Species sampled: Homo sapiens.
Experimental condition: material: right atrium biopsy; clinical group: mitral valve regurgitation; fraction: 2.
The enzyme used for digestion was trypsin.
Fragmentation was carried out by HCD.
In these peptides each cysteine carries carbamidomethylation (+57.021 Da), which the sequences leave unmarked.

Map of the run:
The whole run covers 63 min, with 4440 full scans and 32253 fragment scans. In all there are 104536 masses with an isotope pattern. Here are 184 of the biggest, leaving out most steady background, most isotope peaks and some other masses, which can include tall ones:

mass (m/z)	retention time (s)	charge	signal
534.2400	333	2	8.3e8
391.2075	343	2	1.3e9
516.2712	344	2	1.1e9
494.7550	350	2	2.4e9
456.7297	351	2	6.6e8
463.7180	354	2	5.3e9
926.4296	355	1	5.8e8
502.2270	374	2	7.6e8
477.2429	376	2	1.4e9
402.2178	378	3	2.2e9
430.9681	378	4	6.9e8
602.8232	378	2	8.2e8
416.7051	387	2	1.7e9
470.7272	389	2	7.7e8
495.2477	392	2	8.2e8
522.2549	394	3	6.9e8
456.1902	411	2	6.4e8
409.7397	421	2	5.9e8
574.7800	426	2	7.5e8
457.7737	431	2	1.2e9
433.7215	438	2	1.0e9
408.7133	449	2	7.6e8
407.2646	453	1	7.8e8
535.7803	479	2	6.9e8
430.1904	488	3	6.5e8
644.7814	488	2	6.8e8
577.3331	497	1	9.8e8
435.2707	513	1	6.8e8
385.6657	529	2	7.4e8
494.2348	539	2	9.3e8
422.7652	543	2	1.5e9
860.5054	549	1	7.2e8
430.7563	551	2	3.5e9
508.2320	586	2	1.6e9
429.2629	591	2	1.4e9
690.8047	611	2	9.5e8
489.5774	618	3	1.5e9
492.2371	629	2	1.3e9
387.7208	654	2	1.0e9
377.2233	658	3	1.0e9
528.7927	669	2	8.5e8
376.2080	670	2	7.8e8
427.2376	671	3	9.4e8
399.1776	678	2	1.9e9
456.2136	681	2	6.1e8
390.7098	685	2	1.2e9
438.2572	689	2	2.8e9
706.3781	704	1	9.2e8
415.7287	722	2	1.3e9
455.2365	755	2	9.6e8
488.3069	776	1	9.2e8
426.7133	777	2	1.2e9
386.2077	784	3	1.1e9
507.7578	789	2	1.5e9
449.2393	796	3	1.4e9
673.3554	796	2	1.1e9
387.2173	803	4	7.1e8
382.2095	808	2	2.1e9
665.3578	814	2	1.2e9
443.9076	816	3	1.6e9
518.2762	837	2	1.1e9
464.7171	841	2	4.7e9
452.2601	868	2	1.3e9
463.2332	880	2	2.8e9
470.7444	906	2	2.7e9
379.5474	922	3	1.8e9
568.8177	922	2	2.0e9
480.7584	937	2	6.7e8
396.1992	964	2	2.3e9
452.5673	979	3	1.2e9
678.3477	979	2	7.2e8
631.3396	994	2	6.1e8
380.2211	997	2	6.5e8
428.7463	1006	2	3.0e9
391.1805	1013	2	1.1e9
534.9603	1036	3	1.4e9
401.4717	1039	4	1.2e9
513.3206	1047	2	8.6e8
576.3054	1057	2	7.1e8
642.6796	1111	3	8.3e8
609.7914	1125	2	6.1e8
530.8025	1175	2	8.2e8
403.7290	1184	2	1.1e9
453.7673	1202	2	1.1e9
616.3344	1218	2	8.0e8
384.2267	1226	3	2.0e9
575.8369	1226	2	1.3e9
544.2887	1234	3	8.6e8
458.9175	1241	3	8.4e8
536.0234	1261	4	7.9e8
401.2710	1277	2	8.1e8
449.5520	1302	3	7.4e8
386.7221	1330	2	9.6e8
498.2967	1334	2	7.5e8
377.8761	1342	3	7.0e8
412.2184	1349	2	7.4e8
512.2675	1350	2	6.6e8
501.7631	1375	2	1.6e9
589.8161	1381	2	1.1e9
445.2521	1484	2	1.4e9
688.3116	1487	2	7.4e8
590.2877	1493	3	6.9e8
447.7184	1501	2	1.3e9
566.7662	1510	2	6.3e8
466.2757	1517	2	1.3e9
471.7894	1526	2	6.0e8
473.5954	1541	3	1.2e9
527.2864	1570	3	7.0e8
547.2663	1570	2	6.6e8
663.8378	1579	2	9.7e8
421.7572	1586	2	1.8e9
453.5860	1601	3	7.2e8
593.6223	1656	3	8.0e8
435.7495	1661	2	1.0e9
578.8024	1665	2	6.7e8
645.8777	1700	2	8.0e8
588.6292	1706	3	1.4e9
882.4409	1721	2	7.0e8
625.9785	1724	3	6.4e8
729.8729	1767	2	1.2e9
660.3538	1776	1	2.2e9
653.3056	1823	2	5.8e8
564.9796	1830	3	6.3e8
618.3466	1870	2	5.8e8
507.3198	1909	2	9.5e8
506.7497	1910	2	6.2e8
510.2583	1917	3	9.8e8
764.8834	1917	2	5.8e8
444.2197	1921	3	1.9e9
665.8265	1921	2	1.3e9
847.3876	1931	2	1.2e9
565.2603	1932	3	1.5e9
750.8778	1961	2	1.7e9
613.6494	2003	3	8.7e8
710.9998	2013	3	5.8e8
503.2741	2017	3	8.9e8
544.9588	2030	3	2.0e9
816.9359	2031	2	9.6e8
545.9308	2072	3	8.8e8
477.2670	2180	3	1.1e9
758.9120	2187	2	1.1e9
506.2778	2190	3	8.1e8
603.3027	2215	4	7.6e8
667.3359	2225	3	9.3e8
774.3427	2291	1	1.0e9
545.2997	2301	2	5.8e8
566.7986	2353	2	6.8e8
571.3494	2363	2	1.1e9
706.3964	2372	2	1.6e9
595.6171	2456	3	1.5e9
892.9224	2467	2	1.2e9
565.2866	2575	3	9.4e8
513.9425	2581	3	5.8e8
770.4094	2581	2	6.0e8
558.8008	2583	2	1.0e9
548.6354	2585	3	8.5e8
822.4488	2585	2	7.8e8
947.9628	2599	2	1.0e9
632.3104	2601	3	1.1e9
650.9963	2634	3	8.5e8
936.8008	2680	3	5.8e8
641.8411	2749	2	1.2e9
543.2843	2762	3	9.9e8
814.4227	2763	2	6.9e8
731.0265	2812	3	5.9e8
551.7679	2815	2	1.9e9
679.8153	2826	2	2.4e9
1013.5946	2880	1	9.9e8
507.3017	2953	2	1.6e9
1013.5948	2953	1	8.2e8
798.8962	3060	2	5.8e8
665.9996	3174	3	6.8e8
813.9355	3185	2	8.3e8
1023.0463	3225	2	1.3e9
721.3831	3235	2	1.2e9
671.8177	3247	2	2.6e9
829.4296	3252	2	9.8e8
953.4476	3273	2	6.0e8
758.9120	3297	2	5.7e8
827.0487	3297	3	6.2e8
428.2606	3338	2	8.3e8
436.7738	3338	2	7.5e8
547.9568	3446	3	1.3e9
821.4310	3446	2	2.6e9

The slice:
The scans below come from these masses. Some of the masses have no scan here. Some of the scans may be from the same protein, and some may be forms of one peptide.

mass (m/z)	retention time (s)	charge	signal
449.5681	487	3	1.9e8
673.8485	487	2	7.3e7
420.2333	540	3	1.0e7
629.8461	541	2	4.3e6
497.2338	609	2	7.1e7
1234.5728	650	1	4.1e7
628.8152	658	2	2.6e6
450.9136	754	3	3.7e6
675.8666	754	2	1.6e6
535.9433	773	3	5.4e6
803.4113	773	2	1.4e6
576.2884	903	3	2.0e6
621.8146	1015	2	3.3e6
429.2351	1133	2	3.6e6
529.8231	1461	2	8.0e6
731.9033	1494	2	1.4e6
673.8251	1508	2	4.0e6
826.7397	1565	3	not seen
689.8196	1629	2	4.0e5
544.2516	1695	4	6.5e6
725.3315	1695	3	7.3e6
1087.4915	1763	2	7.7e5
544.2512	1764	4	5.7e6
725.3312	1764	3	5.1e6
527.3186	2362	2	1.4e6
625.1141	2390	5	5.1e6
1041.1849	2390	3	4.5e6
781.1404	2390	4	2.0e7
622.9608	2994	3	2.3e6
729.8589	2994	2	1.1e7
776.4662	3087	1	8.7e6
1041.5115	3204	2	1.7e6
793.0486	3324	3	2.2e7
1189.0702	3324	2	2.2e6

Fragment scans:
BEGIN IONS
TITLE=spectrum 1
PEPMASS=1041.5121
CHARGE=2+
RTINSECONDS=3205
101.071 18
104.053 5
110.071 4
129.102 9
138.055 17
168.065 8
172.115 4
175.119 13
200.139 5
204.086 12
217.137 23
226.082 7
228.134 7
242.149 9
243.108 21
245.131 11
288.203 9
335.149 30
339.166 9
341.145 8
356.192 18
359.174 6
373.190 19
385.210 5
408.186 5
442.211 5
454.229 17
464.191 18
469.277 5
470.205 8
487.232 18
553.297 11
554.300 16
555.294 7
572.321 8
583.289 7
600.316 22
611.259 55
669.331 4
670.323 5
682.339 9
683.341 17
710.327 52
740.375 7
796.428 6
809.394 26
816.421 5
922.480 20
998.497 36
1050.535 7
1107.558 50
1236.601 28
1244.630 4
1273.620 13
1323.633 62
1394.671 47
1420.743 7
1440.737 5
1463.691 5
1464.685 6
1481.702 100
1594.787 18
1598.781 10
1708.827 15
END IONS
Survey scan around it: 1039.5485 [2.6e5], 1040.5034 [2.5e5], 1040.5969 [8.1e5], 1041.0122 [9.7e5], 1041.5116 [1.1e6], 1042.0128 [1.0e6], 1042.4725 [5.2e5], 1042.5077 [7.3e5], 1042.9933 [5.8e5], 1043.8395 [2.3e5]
Peak labels:
101.071  Q immonium
104.053  M immonium
175.119  y1
200.139  internal NL-28
217.137  a2
228.134  internal NL
242.149  internal LQ
243.108  internal QN
245.131  b2
335.149  y2
356.192  internal LQN
373.190  b3
464.191  y3
469.277  internal LQNL
470.205  b4-17
487.232  b4
572.321  a5
583.289  b5-17
600.316  b5
611.259  y4
669.331  b6-18
670.323  b6-17
710.327  y5
740.375  b7-18
809.394  y6
922.480  y7
1050.535  y8
1107.558  y9
1236.601  y10
1323.633  y11
1394.671  y12
1463.691  y13-18
1464.685  y13-17
1481.702  y13
1594.787  y14
1708.827  y15
Putative peptide: MLQNLSASEGQLVVFECR picked at isotope +1
Conf.: 99%
Alternative assignments: none close
From: Myopalladin (MYPN, Q86TC9)

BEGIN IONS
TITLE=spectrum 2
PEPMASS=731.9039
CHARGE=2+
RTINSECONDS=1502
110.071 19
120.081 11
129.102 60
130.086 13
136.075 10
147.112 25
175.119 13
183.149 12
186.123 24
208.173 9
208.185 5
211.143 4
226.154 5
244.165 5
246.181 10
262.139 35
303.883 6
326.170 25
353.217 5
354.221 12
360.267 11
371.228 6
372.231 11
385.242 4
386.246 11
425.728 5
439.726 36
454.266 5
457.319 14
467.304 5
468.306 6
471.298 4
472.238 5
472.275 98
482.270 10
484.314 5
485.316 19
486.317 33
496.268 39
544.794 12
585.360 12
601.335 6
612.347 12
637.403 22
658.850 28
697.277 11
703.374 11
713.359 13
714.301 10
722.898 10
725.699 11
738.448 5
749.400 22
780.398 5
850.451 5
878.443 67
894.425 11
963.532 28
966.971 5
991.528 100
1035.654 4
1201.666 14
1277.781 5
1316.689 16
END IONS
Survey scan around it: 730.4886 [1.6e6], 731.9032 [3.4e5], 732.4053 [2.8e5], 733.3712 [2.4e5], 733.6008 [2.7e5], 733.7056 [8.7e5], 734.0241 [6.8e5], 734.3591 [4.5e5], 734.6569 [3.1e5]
Peak labels:
110.071  H immonium
129.102  y1-18
130.086  y1-17
147.112  y1
183.149  internal LP-28
211.143  internal LP
262.139  y2
326.170  internal PLD
439.726  b7^2
454.266  y4-18
472.275  y4
496.268  b8^2
544.794  b9^2
585.360  y5
601.335  b10^2
612.347  b5
658.850  b11^2
722.898  p-18^2
749.400  b6
850.451  a7
878.443  b7
963.532  a8
991.528  b8
1201.666  b10
1316.689  b11
Putative peptide: IRDVQHELPLDK
Conf.: 99%
Alternative assignments: none close
From: Complex I intermediate-associated protein 30, mitochondrial (NDUFAF1, Q9Y375)

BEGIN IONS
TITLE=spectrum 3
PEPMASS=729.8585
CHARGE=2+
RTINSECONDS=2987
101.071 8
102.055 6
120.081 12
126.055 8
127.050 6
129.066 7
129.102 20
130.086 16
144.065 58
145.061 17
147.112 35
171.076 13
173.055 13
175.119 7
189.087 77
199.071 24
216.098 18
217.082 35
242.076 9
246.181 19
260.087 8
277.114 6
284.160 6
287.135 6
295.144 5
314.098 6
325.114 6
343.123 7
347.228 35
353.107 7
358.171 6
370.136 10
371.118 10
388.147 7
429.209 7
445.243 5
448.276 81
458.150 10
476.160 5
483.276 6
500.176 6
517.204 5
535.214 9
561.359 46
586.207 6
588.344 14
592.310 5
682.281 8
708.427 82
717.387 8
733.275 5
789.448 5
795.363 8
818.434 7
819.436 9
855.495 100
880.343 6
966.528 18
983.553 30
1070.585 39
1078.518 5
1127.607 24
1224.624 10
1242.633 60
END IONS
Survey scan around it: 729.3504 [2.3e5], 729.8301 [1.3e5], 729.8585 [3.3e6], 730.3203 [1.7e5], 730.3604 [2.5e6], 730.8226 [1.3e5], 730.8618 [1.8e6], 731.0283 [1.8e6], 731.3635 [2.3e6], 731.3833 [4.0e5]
Peak labels: none made
Putative peptide: none found

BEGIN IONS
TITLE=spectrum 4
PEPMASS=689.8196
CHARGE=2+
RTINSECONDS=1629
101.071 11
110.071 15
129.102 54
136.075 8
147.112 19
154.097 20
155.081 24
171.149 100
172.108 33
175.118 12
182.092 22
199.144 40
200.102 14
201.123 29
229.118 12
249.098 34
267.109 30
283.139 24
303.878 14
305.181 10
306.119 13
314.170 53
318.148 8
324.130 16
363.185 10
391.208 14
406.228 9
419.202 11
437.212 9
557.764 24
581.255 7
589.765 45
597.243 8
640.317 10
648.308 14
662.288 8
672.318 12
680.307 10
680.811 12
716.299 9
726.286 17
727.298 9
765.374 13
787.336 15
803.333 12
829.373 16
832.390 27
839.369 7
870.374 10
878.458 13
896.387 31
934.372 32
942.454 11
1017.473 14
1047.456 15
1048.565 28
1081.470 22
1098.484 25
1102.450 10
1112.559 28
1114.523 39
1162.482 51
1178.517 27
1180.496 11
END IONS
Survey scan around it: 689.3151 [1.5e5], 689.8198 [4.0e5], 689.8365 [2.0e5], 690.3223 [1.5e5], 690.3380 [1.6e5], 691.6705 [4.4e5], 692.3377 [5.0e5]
Peak labels: none made
Putative peptide: unassigned
Seems to contain ions of: EHGLIFM(ox)ETSAK, 2+, precursor 689.84. Ions: y1 147.112, b2 267.109, y3 305.181, b3 324.130, y4 406.228, b4 437.212, y7 829.373, y8 942.454, y10 1112.559

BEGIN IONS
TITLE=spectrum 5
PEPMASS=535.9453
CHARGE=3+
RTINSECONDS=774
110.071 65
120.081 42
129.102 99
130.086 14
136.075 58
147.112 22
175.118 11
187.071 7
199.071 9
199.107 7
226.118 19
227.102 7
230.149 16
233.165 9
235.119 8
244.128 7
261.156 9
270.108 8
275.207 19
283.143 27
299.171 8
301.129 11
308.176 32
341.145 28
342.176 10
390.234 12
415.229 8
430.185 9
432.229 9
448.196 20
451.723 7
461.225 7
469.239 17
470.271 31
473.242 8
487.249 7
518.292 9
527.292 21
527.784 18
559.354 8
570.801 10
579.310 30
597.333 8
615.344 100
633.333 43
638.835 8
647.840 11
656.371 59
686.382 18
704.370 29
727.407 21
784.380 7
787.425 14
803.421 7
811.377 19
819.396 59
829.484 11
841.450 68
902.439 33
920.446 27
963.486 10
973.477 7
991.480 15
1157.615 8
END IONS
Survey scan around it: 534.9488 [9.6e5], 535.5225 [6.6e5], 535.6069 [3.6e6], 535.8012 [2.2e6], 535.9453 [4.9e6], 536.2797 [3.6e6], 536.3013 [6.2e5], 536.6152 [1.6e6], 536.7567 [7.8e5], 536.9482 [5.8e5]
Peak labels:
129.102  y1-18
130.086  y1-17
136.075  Y immonium
147.112  y1
187.071  internal AD
226.118  internal PQ
244.128  internal DK
275.207  y2
299.171  y5-18^2
308.176  y5^2
341.145  internal PQD
390.234  y3
451.723  b8-18^2
469.239  internal PQDK
470.271  b4
487.249  y9^2
518.292  y4
597.333  y5-18
615.344  y5
633.333  b5
686.382  y6
704.370  b6
787.425  y7
819.396  b7
902.439  b8-18
920.446  b8
963.486  a9
991.480  b9
Putative peptide: ERALYADTAPQDKK
Conf.: 99%
Alternative assignments: none close
From: Isoform 2 of Sarcalumenin (SRL, Q86TD4-1)

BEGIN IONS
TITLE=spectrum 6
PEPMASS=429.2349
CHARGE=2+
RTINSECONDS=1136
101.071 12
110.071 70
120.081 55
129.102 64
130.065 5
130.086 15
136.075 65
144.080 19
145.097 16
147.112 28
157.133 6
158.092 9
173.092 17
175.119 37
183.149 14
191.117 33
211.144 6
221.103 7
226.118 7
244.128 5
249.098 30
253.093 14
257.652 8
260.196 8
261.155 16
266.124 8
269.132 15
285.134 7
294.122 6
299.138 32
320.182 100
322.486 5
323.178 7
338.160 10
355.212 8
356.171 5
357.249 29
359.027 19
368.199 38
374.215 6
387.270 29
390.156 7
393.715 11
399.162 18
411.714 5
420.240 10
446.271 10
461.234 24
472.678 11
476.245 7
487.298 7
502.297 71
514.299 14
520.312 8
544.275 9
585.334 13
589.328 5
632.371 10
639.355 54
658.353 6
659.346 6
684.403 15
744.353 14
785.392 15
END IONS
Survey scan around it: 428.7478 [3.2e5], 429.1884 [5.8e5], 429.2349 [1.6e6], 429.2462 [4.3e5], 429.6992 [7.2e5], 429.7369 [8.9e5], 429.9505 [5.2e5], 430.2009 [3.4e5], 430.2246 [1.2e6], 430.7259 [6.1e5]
Peak labels:
110.071  H immonium
120.081  F immonium
158.092  y1-17
175.119  y1
191.117  a2
320.182  y5^2
338.160  b3-18
356.171  b3
387.270  y3
393.715  y6^2
502.297  y4
639.355  y5
Putative peptide: AFHDLVR
Conf.: 99%
Alternative assignments: none close
From: Ras-related protein M-Ras (MRAS, O14807)

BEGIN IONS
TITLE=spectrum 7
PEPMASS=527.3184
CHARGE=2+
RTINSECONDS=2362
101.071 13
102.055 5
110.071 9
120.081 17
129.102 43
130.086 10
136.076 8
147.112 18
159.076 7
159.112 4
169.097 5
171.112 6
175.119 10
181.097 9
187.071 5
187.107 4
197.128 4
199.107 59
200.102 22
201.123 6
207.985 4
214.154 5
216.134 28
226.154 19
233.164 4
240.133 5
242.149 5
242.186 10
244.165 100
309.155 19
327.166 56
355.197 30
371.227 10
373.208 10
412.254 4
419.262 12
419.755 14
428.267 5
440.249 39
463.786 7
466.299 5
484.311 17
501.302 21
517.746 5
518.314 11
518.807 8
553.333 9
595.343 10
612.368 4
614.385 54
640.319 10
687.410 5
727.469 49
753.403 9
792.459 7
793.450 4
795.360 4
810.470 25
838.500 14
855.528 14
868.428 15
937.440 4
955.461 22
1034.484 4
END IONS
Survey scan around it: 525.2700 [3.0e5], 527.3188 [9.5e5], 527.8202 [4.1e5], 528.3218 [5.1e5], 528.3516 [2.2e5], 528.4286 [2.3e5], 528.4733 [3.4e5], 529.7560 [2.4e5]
Peak labels:
101.071  Q immonium
102.055  E immonium
129.102  y1-18
130.086  y1-17
147.112  y1
171.112  a2
181.097  b2-18
199.107  b2
200.102  internal AQ
226.154  y2-18
242.149  y4-18^2
242.186  internal LK
244.165  y2
309.155  b3-18
327.166  b3
355.197  y3-18
371.227  internal LKE
373.208  y3
412.254  a4
419.262  y7-18^2
419.755  y7-17^2
428.267  y7^2
440.249  b4
463.786  y8^2
484.311  internal ILKE
501.302  y4
518.314  p-18^2
518.807  p-17^2
553.333  b5
614.385  y5
727.469  y6
792.459  b7-18
793.450  b7-17
810.470  b7
838.500  y7-17
855.528  y7
Putative peptide: (fo)-VAQILKEPK
Conf.: 90%
Alternative assignments: none close
From: ATP synthase peripheral stalk subunit OSCP, mitochondrial (ATP5PO, P48047)

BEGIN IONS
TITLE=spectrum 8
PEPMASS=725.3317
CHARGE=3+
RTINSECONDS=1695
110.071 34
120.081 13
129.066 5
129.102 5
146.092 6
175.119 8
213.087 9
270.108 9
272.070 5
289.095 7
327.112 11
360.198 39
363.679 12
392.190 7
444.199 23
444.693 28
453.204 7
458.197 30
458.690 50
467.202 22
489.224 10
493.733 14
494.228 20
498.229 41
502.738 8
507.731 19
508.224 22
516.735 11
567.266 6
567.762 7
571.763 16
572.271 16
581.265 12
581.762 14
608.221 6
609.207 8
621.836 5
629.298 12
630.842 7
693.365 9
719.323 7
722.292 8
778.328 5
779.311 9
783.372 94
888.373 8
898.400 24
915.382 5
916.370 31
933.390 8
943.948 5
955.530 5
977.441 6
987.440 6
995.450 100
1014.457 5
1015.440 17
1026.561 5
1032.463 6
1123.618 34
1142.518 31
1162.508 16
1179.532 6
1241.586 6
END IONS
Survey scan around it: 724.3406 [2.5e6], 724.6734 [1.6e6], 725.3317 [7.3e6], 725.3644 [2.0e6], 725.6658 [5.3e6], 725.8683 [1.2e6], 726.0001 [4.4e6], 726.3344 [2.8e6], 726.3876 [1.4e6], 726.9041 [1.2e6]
Peak labels:
110.071  H immonium
120.081  F immonium
175.119  y1
213.087  internal PD
270.108  internal PDG
272.070  b2-17
289.095  b2
360.198  y3
363.679  y7^2
392.190  y8^2
458.197  y4-17
458.690  b8-17^2
467.202  b8^2
489.224  y10-18^2
498.229  y10^2
507.731  b9-18^2
508.224  b9-17^2
516.735  b9^2
571.763  y11^2
572.271  y5
581.265  b10-18^2
581.762  b10-17^2
608.221  b5-18
609.207  b5-17
629.298  y6
719.323  p-18^3
722.292  b6-17
778.328  b7-18
779.311  b7-17
783.372  y8
898.400  y9
915.382  b8-18
916.370  b8-17
933.390  b8
977.441  y10-18
995.450  y10
1014.457  b9-18
1015.440  b9-17
1032.463  b9
1142.518  y11
1162.508  b10-17
1179.532  b10
1241.586  y12
Putative peptide: QCEAHLGHVFPDGPGPN(deam)GQR
Conf.: 98%
Alternative assignments: none close
From: Methionine-R-sulfoxide reductase B2, mitochondrial (MSRB2, Q9Y3D2)

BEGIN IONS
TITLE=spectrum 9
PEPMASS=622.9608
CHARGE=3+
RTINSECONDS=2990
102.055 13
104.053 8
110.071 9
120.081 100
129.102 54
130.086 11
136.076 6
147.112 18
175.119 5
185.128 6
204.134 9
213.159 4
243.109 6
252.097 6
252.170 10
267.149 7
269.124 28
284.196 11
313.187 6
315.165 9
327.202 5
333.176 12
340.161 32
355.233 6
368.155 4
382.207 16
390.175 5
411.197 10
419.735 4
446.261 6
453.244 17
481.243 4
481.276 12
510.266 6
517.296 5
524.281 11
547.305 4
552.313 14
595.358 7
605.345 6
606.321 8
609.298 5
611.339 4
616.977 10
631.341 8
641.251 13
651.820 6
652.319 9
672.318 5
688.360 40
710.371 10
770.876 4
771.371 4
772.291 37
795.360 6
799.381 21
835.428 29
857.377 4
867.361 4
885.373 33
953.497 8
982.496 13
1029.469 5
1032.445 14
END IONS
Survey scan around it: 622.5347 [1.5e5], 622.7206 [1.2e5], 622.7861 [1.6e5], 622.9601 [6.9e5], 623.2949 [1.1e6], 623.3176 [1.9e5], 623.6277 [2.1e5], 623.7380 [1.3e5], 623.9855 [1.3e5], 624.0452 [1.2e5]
Peak labels:
102.055  E immonium
104.053  M immonium
110.071  H immonium
120.081  F immonium
129.102  y1-18
130.086  y1-17
147.112  y1
185.128  internal AI
204.134  y2
243.109  internal GNA
315.165  y3-18
333.176  y3
340.161  a3
368.155  b3
390.175  internal FGNA
446.261  y4
517.296  y5
631.341  y6
641.251  b6
688.360  y7
772.291  b7
835.428  y8
857.377  a8
867.361  b8-18
885.373  b8
982.496  y9
1032.445  b9
Putative peptide: TEHGSEMLFFGNAIEGK
Conf.: 99%
Alternative assignments: none close
From: Apolipoprotein B-100 (APOB, P04114)

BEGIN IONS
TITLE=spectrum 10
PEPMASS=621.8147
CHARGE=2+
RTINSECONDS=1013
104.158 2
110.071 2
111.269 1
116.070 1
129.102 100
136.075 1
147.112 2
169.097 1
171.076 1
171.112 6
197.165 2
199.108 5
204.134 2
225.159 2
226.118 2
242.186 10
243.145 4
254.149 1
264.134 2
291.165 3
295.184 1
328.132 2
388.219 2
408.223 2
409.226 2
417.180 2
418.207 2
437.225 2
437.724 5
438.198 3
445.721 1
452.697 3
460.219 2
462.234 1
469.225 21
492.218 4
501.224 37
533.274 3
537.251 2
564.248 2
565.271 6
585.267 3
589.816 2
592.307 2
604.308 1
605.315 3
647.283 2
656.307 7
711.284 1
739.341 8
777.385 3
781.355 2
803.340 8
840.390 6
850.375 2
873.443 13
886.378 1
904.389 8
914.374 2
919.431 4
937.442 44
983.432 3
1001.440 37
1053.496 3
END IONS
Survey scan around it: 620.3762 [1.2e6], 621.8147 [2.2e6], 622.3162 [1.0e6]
Peak labels:
129.102  y1-18
147.112  y1
204.134  y2
225.159  b2-17
242.186  b2
291.165  y3
417.180  internal PTM(ox)A
438.198  y4
452.697  y8^2
469.225  y9-64^2
492.218  y9-18^2
501.224  y9^2
533.274  y10-64^2
564.248  internal PTM(ox)AF
565.271  y10^2
585.267  y5
589.816  p-64^2
592.307  y6-64
656.307  y6
711.284  internal PTM(ox)AFM(ox)
739.341  y7-64
803.340  y7
840.390  y8-64
886.378  y8-18
904.389  y8
937.442  y9-64
983.432  y9-18
1001.440  y9
Putative peptide: LKPTM(ox)AFM(ox)SGK
Conf.: 99%
Alternative assignments: none close
From: Hydroxysteroid dehydrogenase-like protein 2 (HSDL2, Q6YN16)

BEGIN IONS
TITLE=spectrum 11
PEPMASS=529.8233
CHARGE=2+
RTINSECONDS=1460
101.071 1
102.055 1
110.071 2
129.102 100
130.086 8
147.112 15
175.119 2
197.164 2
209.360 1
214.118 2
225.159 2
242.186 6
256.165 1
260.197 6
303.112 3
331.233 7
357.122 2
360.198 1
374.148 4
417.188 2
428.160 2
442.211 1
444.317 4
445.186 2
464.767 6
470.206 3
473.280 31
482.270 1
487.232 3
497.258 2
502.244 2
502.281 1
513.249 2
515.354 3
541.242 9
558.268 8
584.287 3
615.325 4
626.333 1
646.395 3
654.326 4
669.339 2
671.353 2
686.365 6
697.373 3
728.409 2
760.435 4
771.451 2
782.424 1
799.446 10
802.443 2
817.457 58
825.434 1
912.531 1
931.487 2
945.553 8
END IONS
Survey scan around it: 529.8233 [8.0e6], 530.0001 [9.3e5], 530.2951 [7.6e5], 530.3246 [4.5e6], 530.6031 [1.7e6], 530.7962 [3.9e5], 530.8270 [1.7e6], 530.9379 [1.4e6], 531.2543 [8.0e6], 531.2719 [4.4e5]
Peak labels:
129.102  y1-18
130.086  y1-17
147.112  y1
225.159  b2-17
242.186  b2
256.165  internal ALA
260.197  y2
303.112  internal GNM
331.233  y3
374.148  internal GNMA
444.317  y4
464.767  y9-17^2
473.280  y9^2
515.354  y5
615.325  b6
646.395  y6
728.409  b7
760.435  y7
771.451  a8
782.424  b8-17
799.446  b8
817.457  y8
912.531  b9
945.553  y9
Putative peptide: IKGNMALAIK
Conf.: 99%
Alternative assignments: none close
From: Hydroxysteroid dehydrogenase-like protein 2 (HSDL2, Q6YN16)

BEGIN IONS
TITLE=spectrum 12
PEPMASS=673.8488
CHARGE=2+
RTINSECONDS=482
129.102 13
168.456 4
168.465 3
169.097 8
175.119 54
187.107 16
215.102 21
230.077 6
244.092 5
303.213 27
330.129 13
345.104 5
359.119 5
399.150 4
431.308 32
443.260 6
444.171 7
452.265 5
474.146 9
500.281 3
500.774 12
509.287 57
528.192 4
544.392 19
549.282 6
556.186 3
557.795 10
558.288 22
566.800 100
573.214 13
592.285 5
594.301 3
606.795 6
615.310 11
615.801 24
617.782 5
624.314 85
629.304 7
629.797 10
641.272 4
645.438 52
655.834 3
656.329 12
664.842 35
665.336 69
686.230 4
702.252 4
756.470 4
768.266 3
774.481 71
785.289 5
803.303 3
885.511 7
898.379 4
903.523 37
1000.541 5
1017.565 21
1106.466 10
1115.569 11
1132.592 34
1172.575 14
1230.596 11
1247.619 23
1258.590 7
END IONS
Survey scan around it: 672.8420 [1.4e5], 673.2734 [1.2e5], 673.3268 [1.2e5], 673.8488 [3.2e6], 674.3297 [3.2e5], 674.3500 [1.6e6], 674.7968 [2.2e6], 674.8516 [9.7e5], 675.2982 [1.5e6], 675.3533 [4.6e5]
Peak labels:
175.119  y1
187.107  a2
215.102  b2
230.077  internal DN
244.092  internal NE
303.213  y2
330.129  b3
345.104  internal DDN
359.119  internal DNE
431.308  y3
443.260  y7-18^2
444.171  b4
452.265  y7^2
474.146  internal DDNE
500.281  y8-18^2
500.774  y8-17^2
509.287  y8^2
544.392  y4
556.186  b5-17
557.795  y9-18^2
558.288  y9-17^2
566.800  y9^2
573.214  b5
615.310  y10-18^2
615.801  y10-17^2
624.314  y10^2
645.438  y5
664.842  p-18^2
665.336  p-17^2
702.252  b6
756.470  y6-18
774.481  y6
785.289  b7-18
803.303  b7
885.511  y7-18
898.379  b8-18
903.523  y7
1000.541  y8-17
1017.565  y8
1115.569  y9-17
1132.592  y9
1172.575  b10
1230.596  y10-17
1247.619  y10
Putative peptide: VDDNEETIKKR
Conf.: 99%
Alternative assignments: none close
From: Adenylate kinase isoenzyme 1 (AK1, P00568)

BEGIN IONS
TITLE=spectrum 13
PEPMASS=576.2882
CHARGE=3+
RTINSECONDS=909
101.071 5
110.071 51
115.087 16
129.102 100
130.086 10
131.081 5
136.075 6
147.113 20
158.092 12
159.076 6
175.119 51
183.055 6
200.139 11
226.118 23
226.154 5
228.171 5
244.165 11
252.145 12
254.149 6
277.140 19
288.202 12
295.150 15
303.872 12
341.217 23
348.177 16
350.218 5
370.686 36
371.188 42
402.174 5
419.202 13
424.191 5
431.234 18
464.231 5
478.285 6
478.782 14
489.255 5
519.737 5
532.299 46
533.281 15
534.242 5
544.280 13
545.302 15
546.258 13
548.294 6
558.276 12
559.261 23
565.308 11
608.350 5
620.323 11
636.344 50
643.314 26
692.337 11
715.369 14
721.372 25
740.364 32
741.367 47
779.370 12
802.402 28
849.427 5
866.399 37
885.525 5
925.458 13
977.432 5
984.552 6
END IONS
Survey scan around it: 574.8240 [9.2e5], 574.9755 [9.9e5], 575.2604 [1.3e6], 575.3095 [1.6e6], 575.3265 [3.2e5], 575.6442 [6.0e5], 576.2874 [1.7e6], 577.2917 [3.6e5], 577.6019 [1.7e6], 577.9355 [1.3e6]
Peak labels:
101.071  Q immonium
110.071  H immonium
158.092  y1-17
175.119  y1
288.202  y2
350.218  b3
371.188  internal QEI
424.191  internal HSQA
431.234  b8^2
545.302  y4
546.258  y9^2
565.308  b5
608.350  a6
636.344  b6
692.337  y5
715.369  y6-64
779.370  y6
802.402  y7-64
866.399  y7
977.432  y8-17
Putative peptide: VLHSQAPQSSM(ox)QEIR
Conf.: 99%
Alternative assignments: none close
From: AarF domain-containing protein kinase 1 (ADCK1, Q86TW2)

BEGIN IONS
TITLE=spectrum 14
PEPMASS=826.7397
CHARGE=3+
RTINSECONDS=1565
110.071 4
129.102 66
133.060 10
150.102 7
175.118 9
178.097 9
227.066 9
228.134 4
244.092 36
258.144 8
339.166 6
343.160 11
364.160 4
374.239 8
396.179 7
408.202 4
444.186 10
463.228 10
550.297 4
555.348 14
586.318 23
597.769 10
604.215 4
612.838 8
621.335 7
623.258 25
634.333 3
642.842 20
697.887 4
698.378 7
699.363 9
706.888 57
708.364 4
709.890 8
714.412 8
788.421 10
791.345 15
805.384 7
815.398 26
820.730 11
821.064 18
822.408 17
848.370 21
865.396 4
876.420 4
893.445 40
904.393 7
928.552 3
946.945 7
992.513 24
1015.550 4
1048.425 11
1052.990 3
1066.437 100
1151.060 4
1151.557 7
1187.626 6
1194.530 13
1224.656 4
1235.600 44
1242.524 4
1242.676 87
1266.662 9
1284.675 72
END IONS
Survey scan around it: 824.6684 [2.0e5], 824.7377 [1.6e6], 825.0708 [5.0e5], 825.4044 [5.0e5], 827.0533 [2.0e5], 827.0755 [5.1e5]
Peak labels: none made
Putative peptide: no peptide assigned

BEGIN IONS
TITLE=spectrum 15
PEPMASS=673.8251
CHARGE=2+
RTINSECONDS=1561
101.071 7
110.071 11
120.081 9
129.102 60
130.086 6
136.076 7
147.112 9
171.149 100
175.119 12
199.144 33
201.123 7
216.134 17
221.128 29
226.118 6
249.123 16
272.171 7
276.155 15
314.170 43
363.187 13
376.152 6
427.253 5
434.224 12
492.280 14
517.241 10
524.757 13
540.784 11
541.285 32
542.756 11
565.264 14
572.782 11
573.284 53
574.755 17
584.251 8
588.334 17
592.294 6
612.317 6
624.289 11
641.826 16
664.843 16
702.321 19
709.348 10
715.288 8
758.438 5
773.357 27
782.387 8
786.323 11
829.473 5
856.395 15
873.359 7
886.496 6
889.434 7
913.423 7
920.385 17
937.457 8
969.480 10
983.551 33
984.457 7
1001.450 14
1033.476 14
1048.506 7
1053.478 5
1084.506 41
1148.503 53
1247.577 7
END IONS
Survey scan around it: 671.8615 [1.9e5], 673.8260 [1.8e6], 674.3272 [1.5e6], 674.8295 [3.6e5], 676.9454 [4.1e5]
Peak labels:
110.071  H immonium
171.149  a2
199.144  b2
216.134  internal SK
276.155  y2
314.170  b3
363.187  y3
376.152  internal DLM(ox)
427.253  b4
434.224  y4
517.241  y9^2
542.756  y10-64^2
565.264  y5
574.755  y10^2
592.294  y11-64^2
624.289  y11^2
641.826  p-64^2
702.321  y6
773.357  y7
782.387  b7
856.395  y8-64
913.423  b8
920.385  y8
969.480  y9-64
984.457  b9
1033.476  y9
1053.478  b10-18
1084.506  y10-64
1148.503  y10
1247.577  y11
Putative peptide: VVDLM(ox)AHMASKE
Conf.: 99%
Alternative assignments: none close
From: Glyceraldehyde-3-phosphate dehydrogenase (GAPDH, P04406)

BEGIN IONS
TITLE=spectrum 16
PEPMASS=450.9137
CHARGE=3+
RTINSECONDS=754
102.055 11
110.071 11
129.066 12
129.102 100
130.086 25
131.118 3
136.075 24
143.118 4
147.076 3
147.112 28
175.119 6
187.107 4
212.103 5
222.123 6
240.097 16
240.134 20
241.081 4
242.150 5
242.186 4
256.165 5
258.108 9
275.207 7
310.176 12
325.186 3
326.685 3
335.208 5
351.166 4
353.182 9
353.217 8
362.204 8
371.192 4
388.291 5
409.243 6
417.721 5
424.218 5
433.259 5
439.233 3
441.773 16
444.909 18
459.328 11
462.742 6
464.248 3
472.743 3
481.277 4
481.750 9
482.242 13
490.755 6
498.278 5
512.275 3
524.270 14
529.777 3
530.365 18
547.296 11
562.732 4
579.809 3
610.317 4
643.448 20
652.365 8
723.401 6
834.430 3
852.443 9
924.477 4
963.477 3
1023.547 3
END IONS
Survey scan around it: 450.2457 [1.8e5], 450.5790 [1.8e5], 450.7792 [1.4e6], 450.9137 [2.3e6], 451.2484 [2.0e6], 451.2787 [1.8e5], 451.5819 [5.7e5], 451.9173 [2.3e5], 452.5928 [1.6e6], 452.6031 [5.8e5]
Peak labels:
102.055  a1
129.102  y1-18
130.086  y1-17
136.075  Y immonium
147.076  y2-17^2
147.112  y1
240.097  internal QE-18
240.134  b2-18
242.150  internal IQ
242.186  internal KI
258.108  internal QE
310.176  y2
326.685  y5^2
353.182  internal IQE-18
353.217  b3-18
362.204  y6^2
371.192  internal IQE
409.243  y3
417.721  y7-18^2
444.909  p-18^3
462.742  b8-18^2
481.277  b4-18
481.750  y8-18^2
482.242  y8-17^2
490.755  y8^2
512.275  b9-18^2
524.270  y4
547.296  y9^2
610.317  b5-18
652.365  y5
723.401  y6
834.430  y7-18
852.443  y7
924.477  b8-18
963.477  y8-17
1023.547  b9-18
Putative peptide: EKIQEAKDVYK
Conf.: 99%
Alternative assignments: none close
From: Nicotinamide phosphoribosyltransferase (NAMPT, P43490)

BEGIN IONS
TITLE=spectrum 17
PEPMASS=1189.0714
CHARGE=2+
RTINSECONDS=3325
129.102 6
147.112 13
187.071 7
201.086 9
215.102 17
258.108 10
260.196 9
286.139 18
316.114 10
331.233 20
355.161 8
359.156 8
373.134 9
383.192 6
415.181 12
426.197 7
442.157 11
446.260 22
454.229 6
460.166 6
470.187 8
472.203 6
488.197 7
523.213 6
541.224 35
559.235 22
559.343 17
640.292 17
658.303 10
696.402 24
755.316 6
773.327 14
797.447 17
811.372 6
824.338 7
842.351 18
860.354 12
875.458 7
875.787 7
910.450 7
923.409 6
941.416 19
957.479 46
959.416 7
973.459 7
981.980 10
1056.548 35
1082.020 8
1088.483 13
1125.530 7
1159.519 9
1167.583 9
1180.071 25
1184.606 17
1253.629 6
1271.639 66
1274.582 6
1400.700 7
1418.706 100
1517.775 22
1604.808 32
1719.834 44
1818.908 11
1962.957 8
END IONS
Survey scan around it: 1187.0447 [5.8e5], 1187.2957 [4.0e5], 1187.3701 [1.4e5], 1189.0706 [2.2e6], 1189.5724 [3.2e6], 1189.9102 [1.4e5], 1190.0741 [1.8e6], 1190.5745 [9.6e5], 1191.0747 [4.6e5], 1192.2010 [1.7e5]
Peak labels:
129.102  y1-18
147.112  y1
187.071  internal N(deam)A
201.086  internal AE
215.102  b2
258.108  internal AEG
260.196  y2
286.139  b3
316.114  internal N(deam)AE
331.233  y3
359.156  internal GSVD
373.134  internal N(deam)AEG
415.181  b4
446.260  y4
472.203  b5
541.224  b6-18
559.235  b6
559.343  y5
640.292  b7-18
658.303  b7
696.402  y6
755.316  b8-18
773.327  b8
797.447  y7
842.351  b9-18
860.354  b9
941.416  b10-18
957.479  y8
973.459  y18-17^2
981.980  y18^2
1056.548  y9
1082.020  y20^2
1088.483  b11-18
1167.583  y10-17
1180.071  p-18^2
1184.606  y10
1253.629  y11-18
1271.639  y11
1400.700  y12-18
1418.706  y12
1517.775  y13
1604.808  y14
1719.834  y15
1818.908  y16
1962.957  y18
Putative peptide: VN(deam)AEGSVDSVFSQVCTHLDALK
Conf.: 98%
Alternative assignments: none close
From: Adenylate kinase isoenzyme 1 (AK1, P00568)

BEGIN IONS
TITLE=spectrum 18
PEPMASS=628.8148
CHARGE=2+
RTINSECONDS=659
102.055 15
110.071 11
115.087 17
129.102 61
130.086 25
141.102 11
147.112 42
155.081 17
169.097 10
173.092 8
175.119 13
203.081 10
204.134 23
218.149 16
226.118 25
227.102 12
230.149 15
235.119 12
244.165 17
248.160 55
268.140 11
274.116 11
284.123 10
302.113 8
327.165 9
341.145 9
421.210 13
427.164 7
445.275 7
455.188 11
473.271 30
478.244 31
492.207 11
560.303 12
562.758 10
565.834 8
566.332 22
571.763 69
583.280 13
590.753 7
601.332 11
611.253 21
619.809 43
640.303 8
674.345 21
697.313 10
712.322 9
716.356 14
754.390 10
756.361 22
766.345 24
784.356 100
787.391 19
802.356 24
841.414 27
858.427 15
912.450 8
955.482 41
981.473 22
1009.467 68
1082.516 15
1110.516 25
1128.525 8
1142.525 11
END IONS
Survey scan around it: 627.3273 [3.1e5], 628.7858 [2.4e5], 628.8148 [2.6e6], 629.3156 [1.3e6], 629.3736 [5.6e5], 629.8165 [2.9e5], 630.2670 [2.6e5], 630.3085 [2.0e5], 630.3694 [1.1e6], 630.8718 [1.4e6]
Peak labels:
102.055  E immonium
129.102  y1-18
130.086  y1-17
147.112  y1
230.149  y2-18
248.160  y2
268.140  b2
327.165  internal PQT
473.271  y4
560.303  y5
583.280  b5
619.809  p-18^2
640.303  b6
674.345  y7
756.361  a8
766.345  b8-18
784.356  b8
981.473  a10
1009.467  b10
1082.516  a11
1110.516  b11
Putative peptide: (pyro)-QRESVGGSPQTK
Conf.: 99%
Alternative assignments: none close
From: Dematin (DMTN, Q08495)

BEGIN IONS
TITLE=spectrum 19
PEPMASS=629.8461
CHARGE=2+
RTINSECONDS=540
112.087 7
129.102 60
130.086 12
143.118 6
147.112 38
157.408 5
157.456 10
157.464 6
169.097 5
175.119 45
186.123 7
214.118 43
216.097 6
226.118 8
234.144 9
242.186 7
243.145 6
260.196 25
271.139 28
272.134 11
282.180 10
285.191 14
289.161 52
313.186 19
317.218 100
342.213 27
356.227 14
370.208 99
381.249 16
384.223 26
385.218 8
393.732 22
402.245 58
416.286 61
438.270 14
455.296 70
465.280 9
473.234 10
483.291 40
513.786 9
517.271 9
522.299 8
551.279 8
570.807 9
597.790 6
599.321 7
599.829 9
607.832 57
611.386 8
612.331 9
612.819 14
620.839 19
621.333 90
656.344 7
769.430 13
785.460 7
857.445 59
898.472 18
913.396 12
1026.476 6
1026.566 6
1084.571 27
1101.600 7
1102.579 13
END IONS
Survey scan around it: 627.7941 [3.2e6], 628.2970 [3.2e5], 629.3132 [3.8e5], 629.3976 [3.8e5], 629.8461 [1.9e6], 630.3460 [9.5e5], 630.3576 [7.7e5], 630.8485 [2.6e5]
Peak labels:
112.087  R-17 immonium
175.119  y1
216.097  b2
272.134  y2-17
289.161  y2
385.218  y3-17
393.732  y6^2
402.245  y3
473.234  b4
513.786  y8-17^2
517.271  y4
522.299  y8^2
570.807  y9-17^2
620.839  p-18^2
621.333  p-17^2
656.344  y5-17
769.430  y6-17
857.445  b7
898.472  y7-17
1026.566  y8-17
1084.571  b9
Putative peptide: TNKEIRDINR
Conf.: 99%
Alternative assignments: none close
From: Annexin A1 (ANXA1, P04083)

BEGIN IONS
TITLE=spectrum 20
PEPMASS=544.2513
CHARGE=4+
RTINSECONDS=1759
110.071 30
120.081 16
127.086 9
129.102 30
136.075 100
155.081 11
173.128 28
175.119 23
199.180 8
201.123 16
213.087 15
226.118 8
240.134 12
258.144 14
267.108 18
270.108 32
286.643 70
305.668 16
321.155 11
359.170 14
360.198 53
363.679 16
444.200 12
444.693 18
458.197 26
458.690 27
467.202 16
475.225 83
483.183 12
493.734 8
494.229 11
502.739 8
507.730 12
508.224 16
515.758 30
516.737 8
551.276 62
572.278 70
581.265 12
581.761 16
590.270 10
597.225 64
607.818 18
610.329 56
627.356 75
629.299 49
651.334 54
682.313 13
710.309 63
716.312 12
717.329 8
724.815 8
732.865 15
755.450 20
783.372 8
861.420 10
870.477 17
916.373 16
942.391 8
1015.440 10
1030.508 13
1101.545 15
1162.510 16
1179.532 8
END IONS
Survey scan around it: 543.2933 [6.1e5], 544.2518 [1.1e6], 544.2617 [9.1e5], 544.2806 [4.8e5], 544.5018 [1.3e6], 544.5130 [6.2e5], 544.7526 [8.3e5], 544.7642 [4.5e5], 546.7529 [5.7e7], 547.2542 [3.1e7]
Same neutral mass as scan 8, in a different charge state. The peaks in common include that scan's b9^2, b10, y1, y3, y5, y6, y7^2 and y8.
Peak labels:
110.071  H immonium
120.081  F immonium
175.119  y1
270.108  internal PDG
286.643  y5^2
360.198  y3
363.679  y7^2
458.197  y4-17
458.690  b8-17^2
467.202  b8^2
475.225  y4
507.730  b9-18^2
508.224  b9-17^2
516.737  b9^2
572.278  y5
581.265  b10-18^2
581.761  b10-17^2
590.270  b10^2
629.299  y6
716.312  b13-17^2
724.815  b13^2
783.372  y8
916.373  b8-17
1015.440  b9-17
1162.510  b10-17
1179.532  b10
Putative peptide: QCEAHLGHVFPDGPGPN(deam)GQR
Conf.: 98%
Alternative assignments: none close
From: Methionine-R-sulfoxide reductase B2, mitochondrial (MSRB2, Q9Y3D2)

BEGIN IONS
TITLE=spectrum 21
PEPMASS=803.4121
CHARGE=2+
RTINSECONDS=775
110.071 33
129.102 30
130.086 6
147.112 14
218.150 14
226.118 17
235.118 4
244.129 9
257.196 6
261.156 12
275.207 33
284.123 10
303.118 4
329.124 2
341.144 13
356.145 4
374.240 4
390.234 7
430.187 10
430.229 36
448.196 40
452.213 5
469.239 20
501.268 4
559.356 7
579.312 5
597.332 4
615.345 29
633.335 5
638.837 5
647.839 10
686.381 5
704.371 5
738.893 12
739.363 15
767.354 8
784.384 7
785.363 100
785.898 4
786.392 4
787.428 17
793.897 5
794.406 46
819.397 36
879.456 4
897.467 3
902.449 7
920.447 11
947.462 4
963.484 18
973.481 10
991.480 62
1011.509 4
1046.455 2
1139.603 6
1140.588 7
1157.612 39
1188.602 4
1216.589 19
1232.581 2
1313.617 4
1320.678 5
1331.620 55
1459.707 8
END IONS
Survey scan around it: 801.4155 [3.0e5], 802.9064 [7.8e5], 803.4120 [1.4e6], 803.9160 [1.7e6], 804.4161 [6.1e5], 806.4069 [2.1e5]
Same neutral mass as scan 5, in a different charge state and at about the same time. Shared peaks include that scan's b8, b9, y1, y2, y3, y5, y6 and y7.
Peak labels:
129.102  y1-18
130.086  y1-17
147.112  y1
226.118  internal PQ
244.129  internal DK
257.196  y2-18
275.207  y2
341.144  internal PQD
390.234  y3
452.213  b8-17^2
469.239  internal PQDK
501.268  y4-17
597.332  y5-18
615.345  y5
633.335  b5
686.381  y6
704.371  b6
738.893  y13^2
787.428  y7
794.406  p-18^2
819.397  b7
902.449  y8
920.447  b8
963.484  a9
991.480  b9
1188.602  a11
1216.589  b11
1313.617  b12-18
1320.678  y12
1331.620  b12
1459.707  b13
Putative peptide: ERALYADTAPQDKK
Conf.: 99%
Alternative assignments: none close
From: Isoform 2 of Sarcalumenin (SRL, Q86TD4-1)

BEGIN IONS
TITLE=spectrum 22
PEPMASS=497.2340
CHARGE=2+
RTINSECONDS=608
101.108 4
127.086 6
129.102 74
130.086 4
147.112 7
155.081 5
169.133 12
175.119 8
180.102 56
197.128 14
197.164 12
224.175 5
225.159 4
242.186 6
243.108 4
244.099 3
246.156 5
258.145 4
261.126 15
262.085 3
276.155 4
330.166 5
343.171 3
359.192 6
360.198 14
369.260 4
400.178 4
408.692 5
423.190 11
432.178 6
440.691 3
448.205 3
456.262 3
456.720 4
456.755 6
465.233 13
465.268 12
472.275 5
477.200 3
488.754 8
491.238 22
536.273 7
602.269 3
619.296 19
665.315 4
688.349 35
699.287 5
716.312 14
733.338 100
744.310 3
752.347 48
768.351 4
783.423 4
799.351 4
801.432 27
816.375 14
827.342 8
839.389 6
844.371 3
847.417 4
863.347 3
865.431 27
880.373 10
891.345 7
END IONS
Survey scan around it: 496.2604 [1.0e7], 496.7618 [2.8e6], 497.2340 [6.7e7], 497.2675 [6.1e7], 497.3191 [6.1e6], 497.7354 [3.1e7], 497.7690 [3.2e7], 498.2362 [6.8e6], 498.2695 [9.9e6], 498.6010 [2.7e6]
Peak labels:
175.119  y1
197.128  b2-64
246.156  y2
261.126  b2
343.171  y3-17
360.198  y3
408.692  y7-64^2
432.178  y7-17^2
440.691  y7^2
465.233  p-64^2
491.238  y4
602.269  y5-17
619.296  y5
716.312  y6-17
733.338  y6
816.375  y7-64
863.347  y7-17
880.373  y7
Putative peptide: LM(ox)NQMNAR
Conf.: 99%
Alternative assignments: none close
From: Hydroxysteroid dehydrogenase-like protein 2 (HSDL2, Q6YN16)
Likely interfering peptide: KLSEIM(ox)EK, 2+, precursor 497.27. Ions: y1 147.112, b2 242.186, y2 276.155, y3 423.190, y4 536.273, y5 665.315, y6 752.347, b7 847.417, y7 865.431

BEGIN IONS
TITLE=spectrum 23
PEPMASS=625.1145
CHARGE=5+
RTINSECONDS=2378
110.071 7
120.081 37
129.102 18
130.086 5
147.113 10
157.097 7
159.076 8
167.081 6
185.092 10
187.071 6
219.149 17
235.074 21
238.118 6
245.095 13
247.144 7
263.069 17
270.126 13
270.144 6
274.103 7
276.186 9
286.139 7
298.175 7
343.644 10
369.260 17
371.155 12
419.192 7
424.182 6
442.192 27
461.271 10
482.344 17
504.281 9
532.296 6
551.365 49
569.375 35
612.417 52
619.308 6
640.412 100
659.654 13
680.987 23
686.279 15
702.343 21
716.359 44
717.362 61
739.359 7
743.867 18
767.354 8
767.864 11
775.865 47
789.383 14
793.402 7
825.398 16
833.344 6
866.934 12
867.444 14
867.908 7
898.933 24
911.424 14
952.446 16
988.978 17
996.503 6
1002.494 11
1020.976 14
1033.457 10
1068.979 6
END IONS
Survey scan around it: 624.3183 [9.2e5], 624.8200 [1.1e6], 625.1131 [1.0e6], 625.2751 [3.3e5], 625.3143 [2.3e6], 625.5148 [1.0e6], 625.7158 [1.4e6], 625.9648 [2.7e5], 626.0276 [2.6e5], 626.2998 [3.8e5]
Peak labels:
110.071  H immonium
120.081  b2-17^2
129.102  y1-18
130.086  y1-17
147.113  y1
157.097  internal GV
159.076  internal SA
167.081  internal PS-18
185.092  internal PS
187.071  internal AD
219.149  internal FV-28
245.095  internal PM(ox)
247.144  internal FV
274.103  internal SAD
276.186  b5-18^2
369.260  b3
371.155  internal PSAD
442.192  internal PSADA
461.271  y4
482.344  b4
532.296  b11-18^2
551.365  b5-18
569.375  b5
612.417  a6
640.412  b6
680.987  y17^3
702.343  y12^2
739.359  y6
743.867  y13-64^2
767.354  y13-17^2
775.865  y13^2
793.402  y14-64^2
825.398  y14^2
866.934  y15-64^2
898.933  y15^2
988.978  y17-64^2
996.503  y8
1020.976  y17^2
Putative peptide: RVIISAPSADAPM(ox)FVM(ox)GVNHEKYDNSLK
Conf.: 99%
Alternative assignments: none close
From: Glyceraldehyde-3-phosphate dehydrogenase (GAPDH, P04406)

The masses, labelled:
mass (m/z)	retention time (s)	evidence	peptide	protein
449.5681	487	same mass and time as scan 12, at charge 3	VDDNEETIKKR	AK1
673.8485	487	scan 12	VDDNEETIKKR	AK1
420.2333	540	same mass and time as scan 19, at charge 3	TNKEIRDINR	ANXA1
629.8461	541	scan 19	TNKEIRDINR	ANXA1
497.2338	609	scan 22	LM(ox)NQMNAR	HSDL2
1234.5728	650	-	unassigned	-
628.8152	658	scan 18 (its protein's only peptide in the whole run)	(pyro)-QRESVGGSPQTK	DMTN (rests on one peptide)
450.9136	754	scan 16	EKIQEAKDVYK	NAMPT
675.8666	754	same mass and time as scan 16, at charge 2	EKIQEAKDVYK	NAMPT
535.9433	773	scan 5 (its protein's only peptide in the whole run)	ERALYADTAPQDKK	SRL (rests on one peptide)
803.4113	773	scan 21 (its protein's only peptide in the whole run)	ERALYADTAPQDKK	SRL (rests on one peptide)
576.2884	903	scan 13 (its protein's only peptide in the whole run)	VLHSQAPQSSM(ox)QEIR	ADCK1 (rests on one peptide)
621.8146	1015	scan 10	LKPTM(ox)AFM(ox)SGK	HSDL2
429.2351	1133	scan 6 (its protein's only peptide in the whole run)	AFHDLVR	MRAS (rests on one peptide)
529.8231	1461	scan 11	IKGNMALAIK	HSDL2
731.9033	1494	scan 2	IRDVQHELPLDK	NDUFAF1
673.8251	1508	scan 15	VVDLM(ox)AHMASKE	GAPDH
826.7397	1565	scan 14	unassigned	-
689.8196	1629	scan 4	unassigned	-
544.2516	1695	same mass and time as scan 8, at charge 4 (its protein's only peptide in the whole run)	QCEAHLGHVFPDGPGPN(deam)GQR	MSRB2 (rests on one peptide)
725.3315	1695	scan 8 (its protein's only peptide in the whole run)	QCEAHLGHVFPDGPGPN(deam)GQR	MSRB2 (rests on one peptide)
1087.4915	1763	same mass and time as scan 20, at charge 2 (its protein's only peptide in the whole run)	QCEAHLGHVFPDGPGPN(deam)GQR	MSRB2 (rests on one peptide)
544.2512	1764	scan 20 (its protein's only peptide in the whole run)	QCEAHLGHVFPDGPGPN(deam)GQR	MSRB2 (rests on one peptide)
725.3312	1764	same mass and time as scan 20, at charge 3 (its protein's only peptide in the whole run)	QCEAHLGHVFPDGPGPN(deam)GQR	MSRB2 (rests on one peptide)
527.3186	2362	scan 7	(fo)-VAQILKEPK	ATP5PO
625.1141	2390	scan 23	RVIISAPSADAPM(ox)FVM(ox)GVNHEKYDNSLK	GAPDH
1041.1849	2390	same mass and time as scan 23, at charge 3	RVIISAPSADAPM(ox)FVM(ox)GVNHEKYDNSLK	GAPDH
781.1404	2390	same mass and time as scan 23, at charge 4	RVIISAPSADAPM(ox)FVM(ox)GVNHEKYDNSLK	GAPDH
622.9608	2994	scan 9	TEHGSEMLFFGNAIEGK	APOB
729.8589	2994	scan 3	unassigned	-
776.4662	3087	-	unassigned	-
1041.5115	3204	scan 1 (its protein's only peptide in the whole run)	MLQNLSASEGQLVVFECR picked at isotope +1	MYPN (rests on one peptide)
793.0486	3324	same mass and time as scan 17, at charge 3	VN(deam)AEGSVDSVFSQVCTHLDALK	AK1
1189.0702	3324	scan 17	VN(deam)AEGSVDSVFSQVCTHLDALK	AK1

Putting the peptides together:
- Scans 10, 11 and 22: 3 peptides of Hydroxysteroid dehydrogenase-like protein 2 (HSDL2, Q6YN16). These scans cover residues 384-394, 397-406 and 410-417 of its 418 residues.
- Scans 12 and 17: 2 peptides of Adenylate kinase isoenzyme 1 (AK1, P00568). These scans cover residues 139-149 and 173-194 of its 194 residues.
- Scans 15 and 23: 2 peptides of Glyceraldehyde-3-phosphate dehydrogenase (GAPDH, P04406). These scans cover residues 118-145 and 324-335 of its 335 residues.